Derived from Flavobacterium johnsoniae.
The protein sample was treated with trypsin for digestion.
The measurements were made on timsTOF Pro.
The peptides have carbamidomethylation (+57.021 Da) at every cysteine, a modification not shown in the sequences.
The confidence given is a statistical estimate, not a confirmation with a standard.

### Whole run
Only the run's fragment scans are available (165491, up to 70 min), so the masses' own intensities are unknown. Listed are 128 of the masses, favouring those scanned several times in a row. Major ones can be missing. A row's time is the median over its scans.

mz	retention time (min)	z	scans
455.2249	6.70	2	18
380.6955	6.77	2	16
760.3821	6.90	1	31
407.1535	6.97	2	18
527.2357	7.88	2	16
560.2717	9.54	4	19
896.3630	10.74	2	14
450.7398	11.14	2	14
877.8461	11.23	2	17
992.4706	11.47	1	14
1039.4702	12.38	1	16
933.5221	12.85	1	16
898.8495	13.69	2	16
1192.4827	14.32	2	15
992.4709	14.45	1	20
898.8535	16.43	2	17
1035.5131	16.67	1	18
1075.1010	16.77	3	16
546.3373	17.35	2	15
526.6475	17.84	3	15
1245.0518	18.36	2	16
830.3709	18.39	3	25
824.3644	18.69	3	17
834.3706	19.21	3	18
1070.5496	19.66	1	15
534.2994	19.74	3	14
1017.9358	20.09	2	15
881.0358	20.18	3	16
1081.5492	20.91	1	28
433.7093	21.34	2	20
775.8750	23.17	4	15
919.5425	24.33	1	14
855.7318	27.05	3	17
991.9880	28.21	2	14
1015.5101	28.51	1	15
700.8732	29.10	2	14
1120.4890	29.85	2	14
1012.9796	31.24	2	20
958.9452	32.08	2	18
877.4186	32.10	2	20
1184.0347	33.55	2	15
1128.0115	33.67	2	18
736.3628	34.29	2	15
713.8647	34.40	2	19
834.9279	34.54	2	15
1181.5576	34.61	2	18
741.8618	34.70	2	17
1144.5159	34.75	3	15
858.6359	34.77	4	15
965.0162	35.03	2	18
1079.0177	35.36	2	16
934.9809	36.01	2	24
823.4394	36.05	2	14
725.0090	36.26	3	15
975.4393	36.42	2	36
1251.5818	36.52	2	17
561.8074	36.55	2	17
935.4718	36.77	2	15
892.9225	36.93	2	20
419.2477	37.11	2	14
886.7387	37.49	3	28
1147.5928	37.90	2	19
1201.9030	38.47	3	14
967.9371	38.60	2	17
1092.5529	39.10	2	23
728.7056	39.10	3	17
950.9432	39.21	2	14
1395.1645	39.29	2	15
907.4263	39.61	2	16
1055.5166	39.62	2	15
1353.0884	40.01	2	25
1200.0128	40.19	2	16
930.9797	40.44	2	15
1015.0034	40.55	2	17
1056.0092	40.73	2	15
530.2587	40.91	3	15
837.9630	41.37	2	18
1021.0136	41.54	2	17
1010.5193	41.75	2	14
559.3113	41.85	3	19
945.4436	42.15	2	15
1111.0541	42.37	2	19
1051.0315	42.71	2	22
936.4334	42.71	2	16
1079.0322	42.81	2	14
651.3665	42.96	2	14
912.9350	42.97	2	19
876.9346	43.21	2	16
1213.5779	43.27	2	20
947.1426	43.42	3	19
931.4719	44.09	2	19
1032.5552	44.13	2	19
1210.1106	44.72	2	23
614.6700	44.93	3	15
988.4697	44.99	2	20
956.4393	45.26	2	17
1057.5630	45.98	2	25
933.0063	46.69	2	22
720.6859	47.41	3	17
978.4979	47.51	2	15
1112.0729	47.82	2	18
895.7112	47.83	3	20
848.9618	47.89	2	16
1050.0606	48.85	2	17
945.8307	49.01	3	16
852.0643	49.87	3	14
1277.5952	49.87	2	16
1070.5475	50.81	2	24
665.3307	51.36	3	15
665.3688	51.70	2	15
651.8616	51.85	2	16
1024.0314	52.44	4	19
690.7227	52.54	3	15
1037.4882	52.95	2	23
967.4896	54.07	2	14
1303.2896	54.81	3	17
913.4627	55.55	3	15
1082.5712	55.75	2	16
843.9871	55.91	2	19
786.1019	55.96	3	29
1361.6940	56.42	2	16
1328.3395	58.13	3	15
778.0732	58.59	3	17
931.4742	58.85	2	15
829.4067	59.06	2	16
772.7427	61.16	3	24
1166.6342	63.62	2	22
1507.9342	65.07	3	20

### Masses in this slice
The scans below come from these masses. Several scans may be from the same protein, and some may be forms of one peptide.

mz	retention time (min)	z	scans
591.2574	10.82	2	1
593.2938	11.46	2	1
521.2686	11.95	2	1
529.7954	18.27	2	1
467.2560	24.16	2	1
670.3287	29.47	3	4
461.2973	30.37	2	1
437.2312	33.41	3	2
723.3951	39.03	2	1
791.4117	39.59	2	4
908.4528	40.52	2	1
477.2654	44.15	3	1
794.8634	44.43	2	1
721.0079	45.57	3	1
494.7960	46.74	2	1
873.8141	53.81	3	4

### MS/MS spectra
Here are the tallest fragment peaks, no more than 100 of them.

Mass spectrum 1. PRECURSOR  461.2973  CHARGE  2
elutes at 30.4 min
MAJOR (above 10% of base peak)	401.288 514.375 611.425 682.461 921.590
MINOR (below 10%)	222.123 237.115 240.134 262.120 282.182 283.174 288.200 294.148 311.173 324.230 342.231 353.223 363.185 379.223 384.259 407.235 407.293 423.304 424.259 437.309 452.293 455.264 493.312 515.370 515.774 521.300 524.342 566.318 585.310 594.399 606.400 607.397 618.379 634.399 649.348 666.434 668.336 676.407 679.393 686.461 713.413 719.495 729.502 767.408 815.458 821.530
Matches:
  [Gln->pyro-Glu]-QKAPLIIR (prob. 0.99)
From: 3-methyl-2-oxobutanoate dehydrogenase (2-methylpropanoyl-transferring) (SAMN05444388_11422, A0A1M5UK17)
Assignments: [(611.425, "y5"), (682.461, "y6"), (514.375, "y4"), (921.590, "precursor"), (401.288, "y3"), (288.200, "y2"), (240.134, "b2"), (222.123, "b2-18"), (493.312, "a5"), (311.173, "b3"), (324.230, "PLI internal"), (634.399, "b6"), (294.148, "b3-17"), (282.182, "APL internal"), (594.399, "y5-17"), (521.300, "b5"), (452.293, "precursor-18^2"), (384.259, "y3-17"), (606.400, "a6"), (283.174, "a3")]

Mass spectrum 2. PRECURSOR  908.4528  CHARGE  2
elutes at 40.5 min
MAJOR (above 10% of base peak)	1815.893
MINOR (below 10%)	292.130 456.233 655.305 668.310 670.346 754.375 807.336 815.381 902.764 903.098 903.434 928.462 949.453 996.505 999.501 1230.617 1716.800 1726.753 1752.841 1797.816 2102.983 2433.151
Matches:
  VKGWDYAELVSTYER (prob. 0.90)
From: 3-methyl-2-oxobutanoate dehydrogenase (2-methylpropanoyl-transferring) (SAMN05444388_11422, A0A1M5UK17)
Assignments: [(1815.893, "precursor"), (1716.800, "y14"), (996.505, "y8"), (1230.617, "y10"), (655.305, "y5"), (754.375, "y6"), (949.453, "b8")]

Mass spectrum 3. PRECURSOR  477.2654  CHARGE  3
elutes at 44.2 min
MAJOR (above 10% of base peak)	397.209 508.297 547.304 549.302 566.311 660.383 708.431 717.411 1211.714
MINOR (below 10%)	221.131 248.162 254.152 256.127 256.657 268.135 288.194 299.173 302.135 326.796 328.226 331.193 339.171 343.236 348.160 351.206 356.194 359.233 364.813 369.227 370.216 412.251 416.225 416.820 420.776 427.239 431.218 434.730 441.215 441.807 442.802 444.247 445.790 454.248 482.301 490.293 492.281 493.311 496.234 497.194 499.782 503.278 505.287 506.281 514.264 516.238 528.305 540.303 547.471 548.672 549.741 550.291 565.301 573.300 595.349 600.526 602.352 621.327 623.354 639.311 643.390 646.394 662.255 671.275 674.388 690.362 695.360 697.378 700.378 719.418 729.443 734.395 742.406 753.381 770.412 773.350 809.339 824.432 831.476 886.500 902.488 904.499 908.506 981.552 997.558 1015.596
Matches:
  EATIIGQGIGMALR (prob. 0.99)
From: 3-methyl-2-oxobutanoate dehydrogenase (2-methylpropanoyl-transferring) (SAMN05444388_11422, A0A1M5UK17)
Assignments: [(547.304, "y5"), (717.411, "y7"), (660.383, "y6"), (397.209, "b4-18"), (508.297, "y10^2"), (1211.714, "y12-18"), (902.488, "y9"), (700.378, "y7-17"), (770.412, "b8"), (302.135, "b3"), (695.360, "b7-18"), (753.381, "b8-17"), (528.305, "b5"), (299.173, "IGQ internal"), (328.226, "TII internal"), (356.194, "IGQG internal"), (499.782, "y10-17^2")]

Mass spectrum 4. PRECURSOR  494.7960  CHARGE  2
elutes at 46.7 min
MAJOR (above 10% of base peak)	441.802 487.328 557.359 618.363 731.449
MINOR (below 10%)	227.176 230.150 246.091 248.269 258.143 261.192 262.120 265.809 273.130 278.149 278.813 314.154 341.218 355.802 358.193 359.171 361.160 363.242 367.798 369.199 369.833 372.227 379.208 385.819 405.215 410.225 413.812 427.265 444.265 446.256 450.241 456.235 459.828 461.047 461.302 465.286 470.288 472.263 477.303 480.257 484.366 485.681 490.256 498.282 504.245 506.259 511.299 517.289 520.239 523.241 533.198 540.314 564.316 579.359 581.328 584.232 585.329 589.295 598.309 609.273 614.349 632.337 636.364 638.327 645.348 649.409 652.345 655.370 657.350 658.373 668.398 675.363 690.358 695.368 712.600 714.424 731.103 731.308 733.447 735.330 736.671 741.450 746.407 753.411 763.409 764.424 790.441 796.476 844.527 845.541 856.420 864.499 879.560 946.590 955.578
Matches:
  GSILMNILK (prob. 0.95)
From: Assimilatory nitrate reductase (NADH) beta subunit /assimilatory nitrate reductase (NADH) alpha subunit apoprotein (SAMN05444388_102161, A0A1M5ILU8)
Assignments: [(731.449, "y6"), (618.363, "y5"), (487.328, "y4"), (359.171, "LMN internal"), (844.527, "y7"), (470.288, "y4-17"), (246.091, "MN internal"), (258.143, "b3"), (714.424, "y6-17"), (227.176, "IL internal"), (341.218, "NIL internal"), (230.150, "a3"), (598.309, "b6-18")]

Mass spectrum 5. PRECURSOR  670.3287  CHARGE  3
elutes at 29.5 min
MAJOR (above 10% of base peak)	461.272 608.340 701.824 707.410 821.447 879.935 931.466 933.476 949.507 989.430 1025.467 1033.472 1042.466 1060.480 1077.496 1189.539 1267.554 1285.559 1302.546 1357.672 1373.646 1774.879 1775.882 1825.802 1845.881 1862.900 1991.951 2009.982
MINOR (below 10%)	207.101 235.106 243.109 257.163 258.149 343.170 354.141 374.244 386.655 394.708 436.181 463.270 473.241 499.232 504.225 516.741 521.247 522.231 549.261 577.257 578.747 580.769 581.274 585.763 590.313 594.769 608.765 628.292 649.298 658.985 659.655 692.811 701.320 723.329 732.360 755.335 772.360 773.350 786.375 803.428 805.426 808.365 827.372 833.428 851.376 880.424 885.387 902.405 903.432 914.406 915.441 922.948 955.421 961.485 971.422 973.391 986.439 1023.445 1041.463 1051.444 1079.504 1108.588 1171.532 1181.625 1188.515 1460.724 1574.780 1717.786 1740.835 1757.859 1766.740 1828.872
Matches:
  FSSNLHSESAQNVFSVQK (prob. 0.99)
From: 3-methyl-2-oxobutanoate dehydrogenase (2-methylpropanoyl-transferring) (SAMN05444388_11422, A0A1M5UK17)
Assignments: [(608.340, "y5"), (1862.900, "b17"), (1775.882, "y16 isotope"), (821.447, "y7"), (1302.546, "b12"), (949.507, "y8"), (707.410, "y6"), (1774.879, "y16"), (461.272, "y4"), (1060.480, "b10"), (1285.559, "b12-17"), (1042.466, "b10-18"), (989.430, "b9"), (931.466, "y17^2"), (1460.724, "y13"), (885.387, "b8-17"), (374.244, "y3"), (594.769, "b11^2"), (701.320, "b13^2"), (692.811, "b13-17^2"), (258.149, "y2-17"), (902.405, "b8"), (755.335, "b7-18"), (1757.859, "y16-17"), (1717.786, "b16-17"), (549.261, "b5"), (971.422, "b9-18"), (922.948, "b17-18^2"), (773.350, "b7"), (522.231, "b10-17^2"), (354.141, "HSE internal"), (585.763, "b11-18^2"), (436.181, "b4"), (235.106, "b2"), (243.109, "QN internal"), (1188.515, "b11"), (257.163, "y2-18"), (803.428, "y7-18")]

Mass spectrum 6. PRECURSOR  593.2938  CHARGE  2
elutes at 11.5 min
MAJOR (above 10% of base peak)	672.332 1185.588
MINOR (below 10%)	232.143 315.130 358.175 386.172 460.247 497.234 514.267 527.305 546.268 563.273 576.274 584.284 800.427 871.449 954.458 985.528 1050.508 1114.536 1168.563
Matches:
  AENAKPDLDGR (prob. 0.99)
From: 3-methyl-2-oxobutanoate dehydrogenase (2-methylpropanoyl-transferring) (SAMN05444388_11422, A0A1M5UK17)
Assignments: [(1185.588, "precursor"), (672.332, "y6"), (497.234, "b5-17"), (800.427, "y7"), (954.458, "b9"), (386.172, "b4"), (315.130, "b3"), (1114.536, "y10"), (460.247, "y4"), (871.449, "y8"), (584.284, "precursor-18^2"), (514.267, "b5"), (232.143, "y2"), (358.175, "a4")]

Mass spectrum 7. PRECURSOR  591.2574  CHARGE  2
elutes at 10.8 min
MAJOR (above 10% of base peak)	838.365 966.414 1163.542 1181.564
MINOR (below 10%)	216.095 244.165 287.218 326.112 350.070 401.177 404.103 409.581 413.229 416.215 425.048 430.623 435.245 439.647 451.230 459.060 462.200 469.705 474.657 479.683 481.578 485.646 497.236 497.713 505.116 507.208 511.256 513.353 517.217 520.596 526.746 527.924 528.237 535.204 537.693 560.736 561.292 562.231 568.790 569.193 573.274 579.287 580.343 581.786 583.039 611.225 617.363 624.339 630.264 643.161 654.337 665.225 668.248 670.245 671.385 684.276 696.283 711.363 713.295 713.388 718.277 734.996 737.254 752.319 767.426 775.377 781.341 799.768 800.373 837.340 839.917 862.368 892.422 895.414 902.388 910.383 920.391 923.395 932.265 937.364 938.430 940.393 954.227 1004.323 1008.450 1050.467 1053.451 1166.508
Matches:
  NTGAGLGCGSCK (prob. 0.90)
From: Assimilatory nitrate reductase (NADH) beta subunit /assimilatory nitrate reductase (NADH) alpha subunit apoprotein (SAMN05444388_102161, A0A1M5ILU8)
Assignments: [(966.414, "y10"), (838.365, "y8"), (668.248, "y6"), (713.295, "b8-18"), (216.095, "b2"), (611.225, "y5"), (497.236, "b6-17"), (326.112, "y6-17^2"), (401.177, "b5"), (781.341, "y7")]

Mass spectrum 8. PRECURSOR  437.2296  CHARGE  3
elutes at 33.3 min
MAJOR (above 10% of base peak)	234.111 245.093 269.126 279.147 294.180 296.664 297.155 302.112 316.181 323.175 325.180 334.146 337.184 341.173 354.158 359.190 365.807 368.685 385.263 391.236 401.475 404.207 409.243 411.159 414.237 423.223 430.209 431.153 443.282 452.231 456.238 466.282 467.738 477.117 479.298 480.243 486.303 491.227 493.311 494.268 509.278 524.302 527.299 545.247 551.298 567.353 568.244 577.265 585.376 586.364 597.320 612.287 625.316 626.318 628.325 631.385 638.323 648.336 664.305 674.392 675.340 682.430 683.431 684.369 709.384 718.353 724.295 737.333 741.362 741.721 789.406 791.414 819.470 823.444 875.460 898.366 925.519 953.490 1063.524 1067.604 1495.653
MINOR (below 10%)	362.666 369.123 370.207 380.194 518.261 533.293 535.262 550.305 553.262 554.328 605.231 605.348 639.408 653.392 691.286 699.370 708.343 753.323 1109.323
Matches:
  EKTPLNFGEFK (prob. 0.90)
From: 3-methyl-2-oxobutanoate dehydrogenase (2-methylpropanoyl-transferring) (SAMN05444388_11422, A0A1M5UK17)
Assignments: [(480.243, "y4"), (741.362, "y6"), (294.180, "y2"), (456.238, "b4"), (423.223, "y3"), (359.190, "b3"), (467.738, "y8-17^2"), (362.666, "y6-17^2"), (518.261, "y9-17^2")]

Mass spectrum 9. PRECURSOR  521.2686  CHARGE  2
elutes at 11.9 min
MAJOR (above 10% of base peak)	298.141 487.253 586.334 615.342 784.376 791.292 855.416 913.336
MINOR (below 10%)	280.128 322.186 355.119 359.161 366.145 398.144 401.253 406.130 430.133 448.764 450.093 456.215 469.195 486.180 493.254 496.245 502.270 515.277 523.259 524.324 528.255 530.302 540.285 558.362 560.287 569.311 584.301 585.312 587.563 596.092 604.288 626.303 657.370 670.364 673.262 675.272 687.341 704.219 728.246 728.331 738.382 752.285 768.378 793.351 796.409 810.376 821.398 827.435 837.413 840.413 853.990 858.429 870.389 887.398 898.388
Matches: not identified

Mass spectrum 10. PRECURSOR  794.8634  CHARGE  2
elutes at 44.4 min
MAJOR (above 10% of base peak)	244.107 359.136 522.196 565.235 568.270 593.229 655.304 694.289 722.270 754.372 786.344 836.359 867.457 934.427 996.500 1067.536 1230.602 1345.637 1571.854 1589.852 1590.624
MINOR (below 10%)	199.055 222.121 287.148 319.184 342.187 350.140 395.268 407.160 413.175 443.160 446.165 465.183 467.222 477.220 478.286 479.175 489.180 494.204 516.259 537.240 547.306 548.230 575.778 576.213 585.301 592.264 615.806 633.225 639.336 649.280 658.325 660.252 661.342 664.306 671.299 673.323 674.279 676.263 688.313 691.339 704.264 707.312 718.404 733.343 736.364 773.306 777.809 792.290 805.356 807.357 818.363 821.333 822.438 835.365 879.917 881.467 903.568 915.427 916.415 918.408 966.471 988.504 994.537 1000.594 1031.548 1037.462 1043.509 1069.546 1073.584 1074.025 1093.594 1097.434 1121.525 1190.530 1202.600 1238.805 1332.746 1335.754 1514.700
Against scan 2, this peptide measures about 227.18 Da lighter. The peaks in common include that scan's y5, y6, y8 and y10. Moved by the same mass: scan 2's b8 to 722.270 (b6 here).
Matches:
  GWDYAELVSTYER (prob. 0.99)
From: 3-methyl-2-oxobutanoate dehydrogenase (2-methylpropanoyl-transferring) (SAMN05444388_11422, A0A1M5UK17)
Assignments: [(754.372, "y6"), (655.304, "y5"), (996.500, "y8"), (867.457, "y7"), (1067.536, "y9"), (359.136, "b3"), (568.270, "y4"), (1230.602, "y10"), (722.270, "b6"), (593.229, "b5"), (522.196, "b4"), (244.107, "b2"), (786.344, "precursor-17^2"), (934.427, "b8"), (1345.637, "y11"), (494.204, "a4"), (1514.700, "y12-17"), (704.264, "b6-18"), (835.365, "b7"), (479.175, "DYAE internal"), (467.222, "y3"), (736.364, "y6-18"), (916.415, "b8-18"), (673.323, "y11^2"), (664.306, "y11-18^2"), (615.806, "y10^2")]

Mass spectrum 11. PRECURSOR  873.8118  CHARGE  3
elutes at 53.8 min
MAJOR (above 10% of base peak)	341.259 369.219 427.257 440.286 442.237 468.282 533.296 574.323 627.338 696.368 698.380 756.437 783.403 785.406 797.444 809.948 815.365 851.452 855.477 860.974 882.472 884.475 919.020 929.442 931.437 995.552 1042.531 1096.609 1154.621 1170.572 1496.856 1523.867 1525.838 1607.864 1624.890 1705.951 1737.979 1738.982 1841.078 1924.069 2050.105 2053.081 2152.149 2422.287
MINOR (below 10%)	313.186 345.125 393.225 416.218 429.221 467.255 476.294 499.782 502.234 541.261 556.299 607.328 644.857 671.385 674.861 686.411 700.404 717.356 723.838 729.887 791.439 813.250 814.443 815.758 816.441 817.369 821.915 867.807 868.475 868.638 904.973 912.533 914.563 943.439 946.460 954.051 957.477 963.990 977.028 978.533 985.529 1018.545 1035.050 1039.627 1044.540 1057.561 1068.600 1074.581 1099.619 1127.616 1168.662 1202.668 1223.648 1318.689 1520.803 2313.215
Matches:
  TPIGVVETLKEGADITLVSYGSTLR (prob. 0.99)
From: 3-methyl-2-oxobutanoate dehydrogenase (2-methylpropanoyl-transferring) (SAMN05444388_11422, A0A1M5UK17)
Assignments: [(783.403, "y7"), (882.472, "y8"), (2152.149, "y20"), (995.552, "y9"), (2053.081, "y19"), (1607.864, "b16-17"), (797.444, "b8"), (1096.609, "y10"), (696.368, "y6"), (468.282, "b5"), (1924.069, "b19"), (919.020, "b18^2"), (1154.621, "y22^2"), (533.296, "y5"), (1624.890, "b16"), (860.974, "b17-17^2"), (1738.982, "b17 isotope"), (1737.979, "b17"), (369.219, "b4"), (698.380, "y13^2"), (440.286, "a5"), (1018.545, "y19-17^2"), (867.807, "precursor-18^3"), (1035.050, "b20-18^2"), (1202.668, "y23-17^2"), (978.533, "y9-17")]

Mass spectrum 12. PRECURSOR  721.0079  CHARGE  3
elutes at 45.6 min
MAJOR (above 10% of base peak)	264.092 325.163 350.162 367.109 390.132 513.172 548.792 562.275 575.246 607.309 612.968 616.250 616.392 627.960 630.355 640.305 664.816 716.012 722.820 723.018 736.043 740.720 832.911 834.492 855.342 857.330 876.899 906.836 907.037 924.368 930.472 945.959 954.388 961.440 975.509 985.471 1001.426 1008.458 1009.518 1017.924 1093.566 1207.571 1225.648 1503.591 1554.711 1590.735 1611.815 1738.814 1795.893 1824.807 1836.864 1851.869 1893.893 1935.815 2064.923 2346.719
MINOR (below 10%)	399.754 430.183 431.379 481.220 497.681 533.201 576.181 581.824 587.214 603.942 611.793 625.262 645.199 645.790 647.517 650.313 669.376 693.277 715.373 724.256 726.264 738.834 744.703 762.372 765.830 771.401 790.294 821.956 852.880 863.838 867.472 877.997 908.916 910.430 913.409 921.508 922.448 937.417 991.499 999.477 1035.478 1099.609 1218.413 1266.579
Matches:
  VYSMMNEVNPSKFPNLYQ (prob. 0.90)
From: 3-methyl-2-oxobutanoate dehydrogenase (2-methylpropanoyl-transferring) (SAMN05444388_11422, A0A1M5UK17)
Assignments: [(1093.566, "y9"), (1851.869, "b16"), (1738.814, "b15"), (954.388, "b8"), (855.342, "b7"), (999.477, "b17-17^2"), (481.220, "b4")]

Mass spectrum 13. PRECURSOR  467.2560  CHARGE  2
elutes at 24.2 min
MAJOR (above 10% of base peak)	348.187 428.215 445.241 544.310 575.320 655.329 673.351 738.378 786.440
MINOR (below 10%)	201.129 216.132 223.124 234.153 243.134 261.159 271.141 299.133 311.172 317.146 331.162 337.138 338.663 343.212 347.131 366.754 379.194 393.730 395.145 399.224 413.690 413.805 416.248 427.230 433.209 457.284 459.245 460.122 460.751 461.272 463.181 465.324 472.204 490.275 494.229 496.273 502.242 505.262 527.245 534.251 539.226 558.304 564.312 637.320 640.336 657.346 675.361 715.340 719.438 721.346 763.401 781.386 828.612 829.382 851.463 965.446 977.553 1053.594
Matches:
  FIEVPNSK (prob. 0.99)
From: 3-methyl-2-oxobutanoate dehydrogenase (2-methylpropanoyl-transferring) (SAMN05444388_11422, A0A1M5UK17)
Assignments: [(445.241, "y4"), (673.351, "y6"), (544.310, "y5"), (428.215, "y4-17"), (786.440, "y7"), (348.187, "y3"), (427.230, "y4-18"), (299.133, "PNS internal"), (261.159, "b2"), (331.162, "y3-17"), (223.124, "y4^2"), (216.132, "y2-18"), (243.134, "IE internal"), (311.172, "VPN internal")]

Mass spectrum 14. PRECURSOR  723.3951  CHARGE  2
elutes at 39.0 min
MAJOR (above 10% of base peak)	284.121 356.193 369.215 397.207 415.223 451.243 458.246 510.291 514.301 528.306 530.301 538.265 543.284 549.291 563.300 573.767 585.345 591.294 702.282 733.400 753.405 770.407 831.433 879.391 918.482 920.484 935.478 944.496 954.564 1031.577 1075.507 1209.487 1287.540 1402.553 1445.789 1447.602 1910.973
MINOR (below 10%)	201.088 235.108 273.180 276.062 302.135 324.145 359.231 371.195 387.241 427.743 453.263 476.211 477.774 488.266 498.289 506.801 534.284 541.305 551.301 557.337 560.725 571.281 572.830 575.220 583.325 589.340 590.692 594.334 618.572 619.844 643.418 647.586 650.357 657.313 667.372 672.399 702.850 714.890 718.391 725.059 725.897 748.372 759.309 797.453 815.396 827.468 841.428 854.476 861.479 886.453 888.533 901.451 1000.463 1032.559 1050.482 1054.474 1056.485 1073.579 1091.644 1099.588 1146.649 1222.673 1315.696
Compared with scan 3, this peptide measures about 16.00 Da heavier. The peaks in common include that scan's b3, b5 and b8. Shifted by that mass: that scan's y5 to 563.300, y7 to 733.400, y9 to 918.482.
Matches:
  EATIIGQGIGM[Oxidation]ALR (prob. 0.99)
From: 3-methyl-2-oxobutanoate dehydrogenase (2-methylpropanoyl-transferring) (SAMN05444388_11422, A0A1M5UK17)
Assignments: [(1445.789, "precursor"), (918.482, "y9"), (1031.577, "y10"), (733.400, "y7"), (397.207, "b4-18"), (528.306, "b5"), (284.121, "b3-18"), (510.291, "b5-18"), (415.223, "b4"), (770.407, "b8"), (563.300, "y5"), (356.193, "IGQG internal"), (302.135, "b3"), (901.451, "y9-17"), (714.890, "precursor-17^2"), (572.830, "y11^2"), (650.357, "y13-17^2"), (201.088, "b2"), (488.266, "y4-18")]

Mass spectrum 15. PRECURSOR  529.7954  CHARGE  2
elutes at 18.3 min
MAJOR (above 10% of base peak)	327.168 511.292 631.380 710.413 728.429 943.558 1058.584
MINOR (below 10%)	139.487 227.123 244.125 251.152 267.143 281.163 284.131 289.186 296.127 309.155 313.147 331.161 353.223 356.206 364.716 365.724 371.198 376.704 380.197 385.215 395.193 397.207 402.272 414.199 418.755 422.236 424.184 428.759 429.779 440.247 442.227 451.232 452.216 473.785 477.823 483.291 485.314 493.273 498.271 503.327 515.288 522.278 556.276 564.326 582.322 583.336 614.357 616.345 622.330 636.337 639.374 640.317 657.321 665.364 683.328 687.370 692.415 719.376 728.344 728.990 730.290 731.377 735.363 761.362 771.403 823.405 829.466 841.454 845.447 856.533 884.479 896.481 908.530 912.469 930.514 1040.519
Matches:
  DSKPQTLAAK (prob. 0.99)
From: 3-methyl-2-oxobutanoate dehydrogenase (2-methylpropanoyl-transferring) (SAMN05444388_11422, A0A1M5UK17)
Assignments: [(728.429, "y7"), (1058.584, "precursor"), (943.558, "y9"), (511.292, "PQTLA internal"), (327.168, "PQT internal"), (631.380, "y6"), (710.413, "y7-18"), (503.327, "y5"), (309.155, "PQT-18 internal"), (582.322, "PQTLAA internal"), (657.321, "b6"), (912.469, "b9"), (289.186, "y3"), (614.357, "y6-17"), (428.759, "y8^2"), (331.161, "b3"), (841.454, "b8"), (356.206, "y7-17^2"), (364.716, "y7^2"), (485.314, "y5-18"), (313.147, "b3-18"), (884.479, "a9"), (376.704, "b7-18^2"), (402.272, "y4"), (556.276, "b5"), (856.533, "y8")]

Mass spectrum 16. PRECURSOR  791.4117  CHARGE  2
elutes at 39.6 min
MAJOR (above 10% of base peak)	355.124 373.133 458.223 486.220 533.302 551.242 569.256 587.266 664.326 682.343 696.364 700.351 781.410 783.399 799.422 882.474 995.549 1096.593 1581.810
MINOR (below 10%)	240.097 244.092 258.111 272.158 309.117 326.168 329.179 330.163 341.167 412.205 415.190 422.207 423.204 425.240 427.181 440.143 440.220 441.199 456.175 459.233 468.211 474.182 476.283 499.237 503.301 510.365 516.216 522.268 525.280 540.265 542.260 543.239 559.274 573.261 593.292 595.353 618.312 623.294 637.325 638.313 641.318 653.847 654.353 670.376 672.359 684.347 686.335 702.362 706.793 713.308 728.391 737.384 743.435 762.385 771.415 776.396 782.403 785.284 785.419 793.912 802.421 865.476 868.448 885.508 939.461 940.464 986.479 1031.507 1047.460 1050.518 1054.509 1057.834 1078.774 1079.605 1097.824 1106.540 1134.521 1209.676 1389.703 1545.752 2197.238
Against scan 11, the neutral mass is about 1037.60 Da lighter. Recurring here: that scan's y5, y6, y7, y8, y9 and y10.
Matches:
  EGADITLVSYGSTLR (prob. 0.99)
From: 3-methyl-2-oxobutanoate dehydrogenase (2-methylpropanoyl-transferring) (SAMN05444388_11422, A0A1M5UK17)
Assignments: [(783.399, "y7"), (882.474, "y8"), (1096.593, "y10"), (1581.810, "precursor"), (569.256, "b6-18"), (995.549, "y9"), (533.302, "y5"), (373.133, "b4"), (587.266, "b6"), (696.364, "y6"), (700.351, "b7"), (799.422, "b8"), (458.223, "a5"), (682.343, "b7-18"), (486.220, "b5"), (355.124, "b4-18"), (781.410, "b8-18"), (468.211, "b5-18"), (476.283, "y4"), (672.359, "a7"), (1209.676, "y11"), (258.111, "b3"), (654.353, "y12-17^2"), (868.448, "b9-18"), (782.403, "precursor-18^2"), (244.092, "GAD internal"), (559.274, "a6"), (330.163, "DIT internal"), (1031.507, "b10-18"), (653.847, "y12-18^2"), (1106.540, "b11"), (240.097, "b3-18"), (1389.703, "b14-18")]

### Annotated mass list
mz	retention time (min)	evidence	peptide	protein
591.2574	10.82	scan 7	NTGAGLGCGSCK	Assimilatory nitrate reductase (NADH) beta subunit /assimilatory nitrate reductase (NADH) alpha subunit apoprotein (A0A1M5ILU8)
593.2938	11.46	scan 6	AENAKPDLDGR	3-methyl-2-oxobutanoate dehydrogenase (2-methylpropanoyl-transferring) (A0A1M5UK17)
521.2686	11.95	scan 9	unlabelled	-
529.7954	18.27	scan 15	DSKPQTLAAK	3-methyl-2-oxobutanoate dehydrogenase (2-methylpropanoyl-transferring) (A0A1M5UK17)
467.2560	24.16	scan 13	FIEVPNSK	3-methyl-2-oxobutanoate dehydrogenase (2-methylpropanoyl-transferring) (A0A1M5UK17)
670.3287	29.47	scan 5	FSSNLHSESAQNVFSVQK	3-methyl-2-oxobutanoate dehydrogenase (2-methylpropanoyl-transferring) (A0A1M5UK17)
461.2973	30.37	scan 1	[Gln->pyro-Glu]-QKAPLIIR	3-methyl-2-oxobutanoate dehydrogenase (2-methylpropanoyl-transferring) (A0A1M5UK17)
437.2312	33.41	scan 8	EKTPLNFGEFK	3-methyl-2-oxobutanoate dehydrogenase (2-methylpropanoyl-transferring) (A0A1M5UK17)
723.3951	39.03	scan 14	EATIIGQGIGM[Oxidation]ALR	3-methyl-2-oxobutanoate dehydrogenase (2-methylpropanoyl-transferring) (A0A1M5UK17)
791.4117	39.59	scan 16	EGADITLVSYGSTLR	3-methyl-2-oxobutanoate dehydrogenase (2-methylpropanoyl-transferring) (A0A1M5UK17)
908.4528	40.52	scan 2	VKGWDYAELVSTYER	3-methyl-2-oxobutanoate dehydrogenase (2-methylpropanoyl-transferring) (A0A1M5UK17)
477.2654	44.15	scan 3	EATIIGQGIGMALR	3-methyl-2-oxobutanoate dehydrogenase (2-methylpropanoyl-transferring) (A0A1M5UK17)
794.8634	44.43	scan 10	GWDYAELVSTYER	3-methyl-2-oxobutanoate dehydrogenase (2-methylpropanoyl-transferring) (A0A1M5UK17)
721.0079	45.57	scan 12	VYSMMNEVNPSKFPNLYQ	3-methyl-2-oxobutanoate dehydrogenase (2-methylpropanoyl-transferring) (A0A1M5UK17)
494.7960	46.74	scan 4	GSILMNILK	Assimilatory nitrate reductase (NADH) beta subunit /assimilatory nitrate reductase (NADH) alpha subunit apoprotein (A0A1M5ILU8)
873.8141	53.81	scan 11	TPIGVVETLKEGADITLVSYGSTLR	3-methyl-2-oxobutanoate dehydrogenase (2-methylpropanoyl-transferring) (A0A1M5UK17)

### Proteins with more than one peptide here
- Scans 1, 2, 3, 5, 6, 8, 10, 11, 12, 13, 14, 15 and 16: 12 peptides of 3-methyl-2-oxobutanoate dehydrogenase (2-methylpropanoyl-transferring) (SAMN05444388_11422, A0A1M5UK17). These scans cover residues 254-268, 414-421, 439-456, 462-472, 525-538, 574-581, 645-680, 753-762 and 787-804 of its 804 residues.
- Scans 4 and 7: 2 peptides of Assimilatory nitrate reductase (NADH) beta subunit /assimilatory nitrate reductase (NADH) alpha subunit apoprotein (SAMN05444388_102161, A0A1M5ILU8). These scans cover residues 1022-1030 and 1149-1160 of its 1171 residues.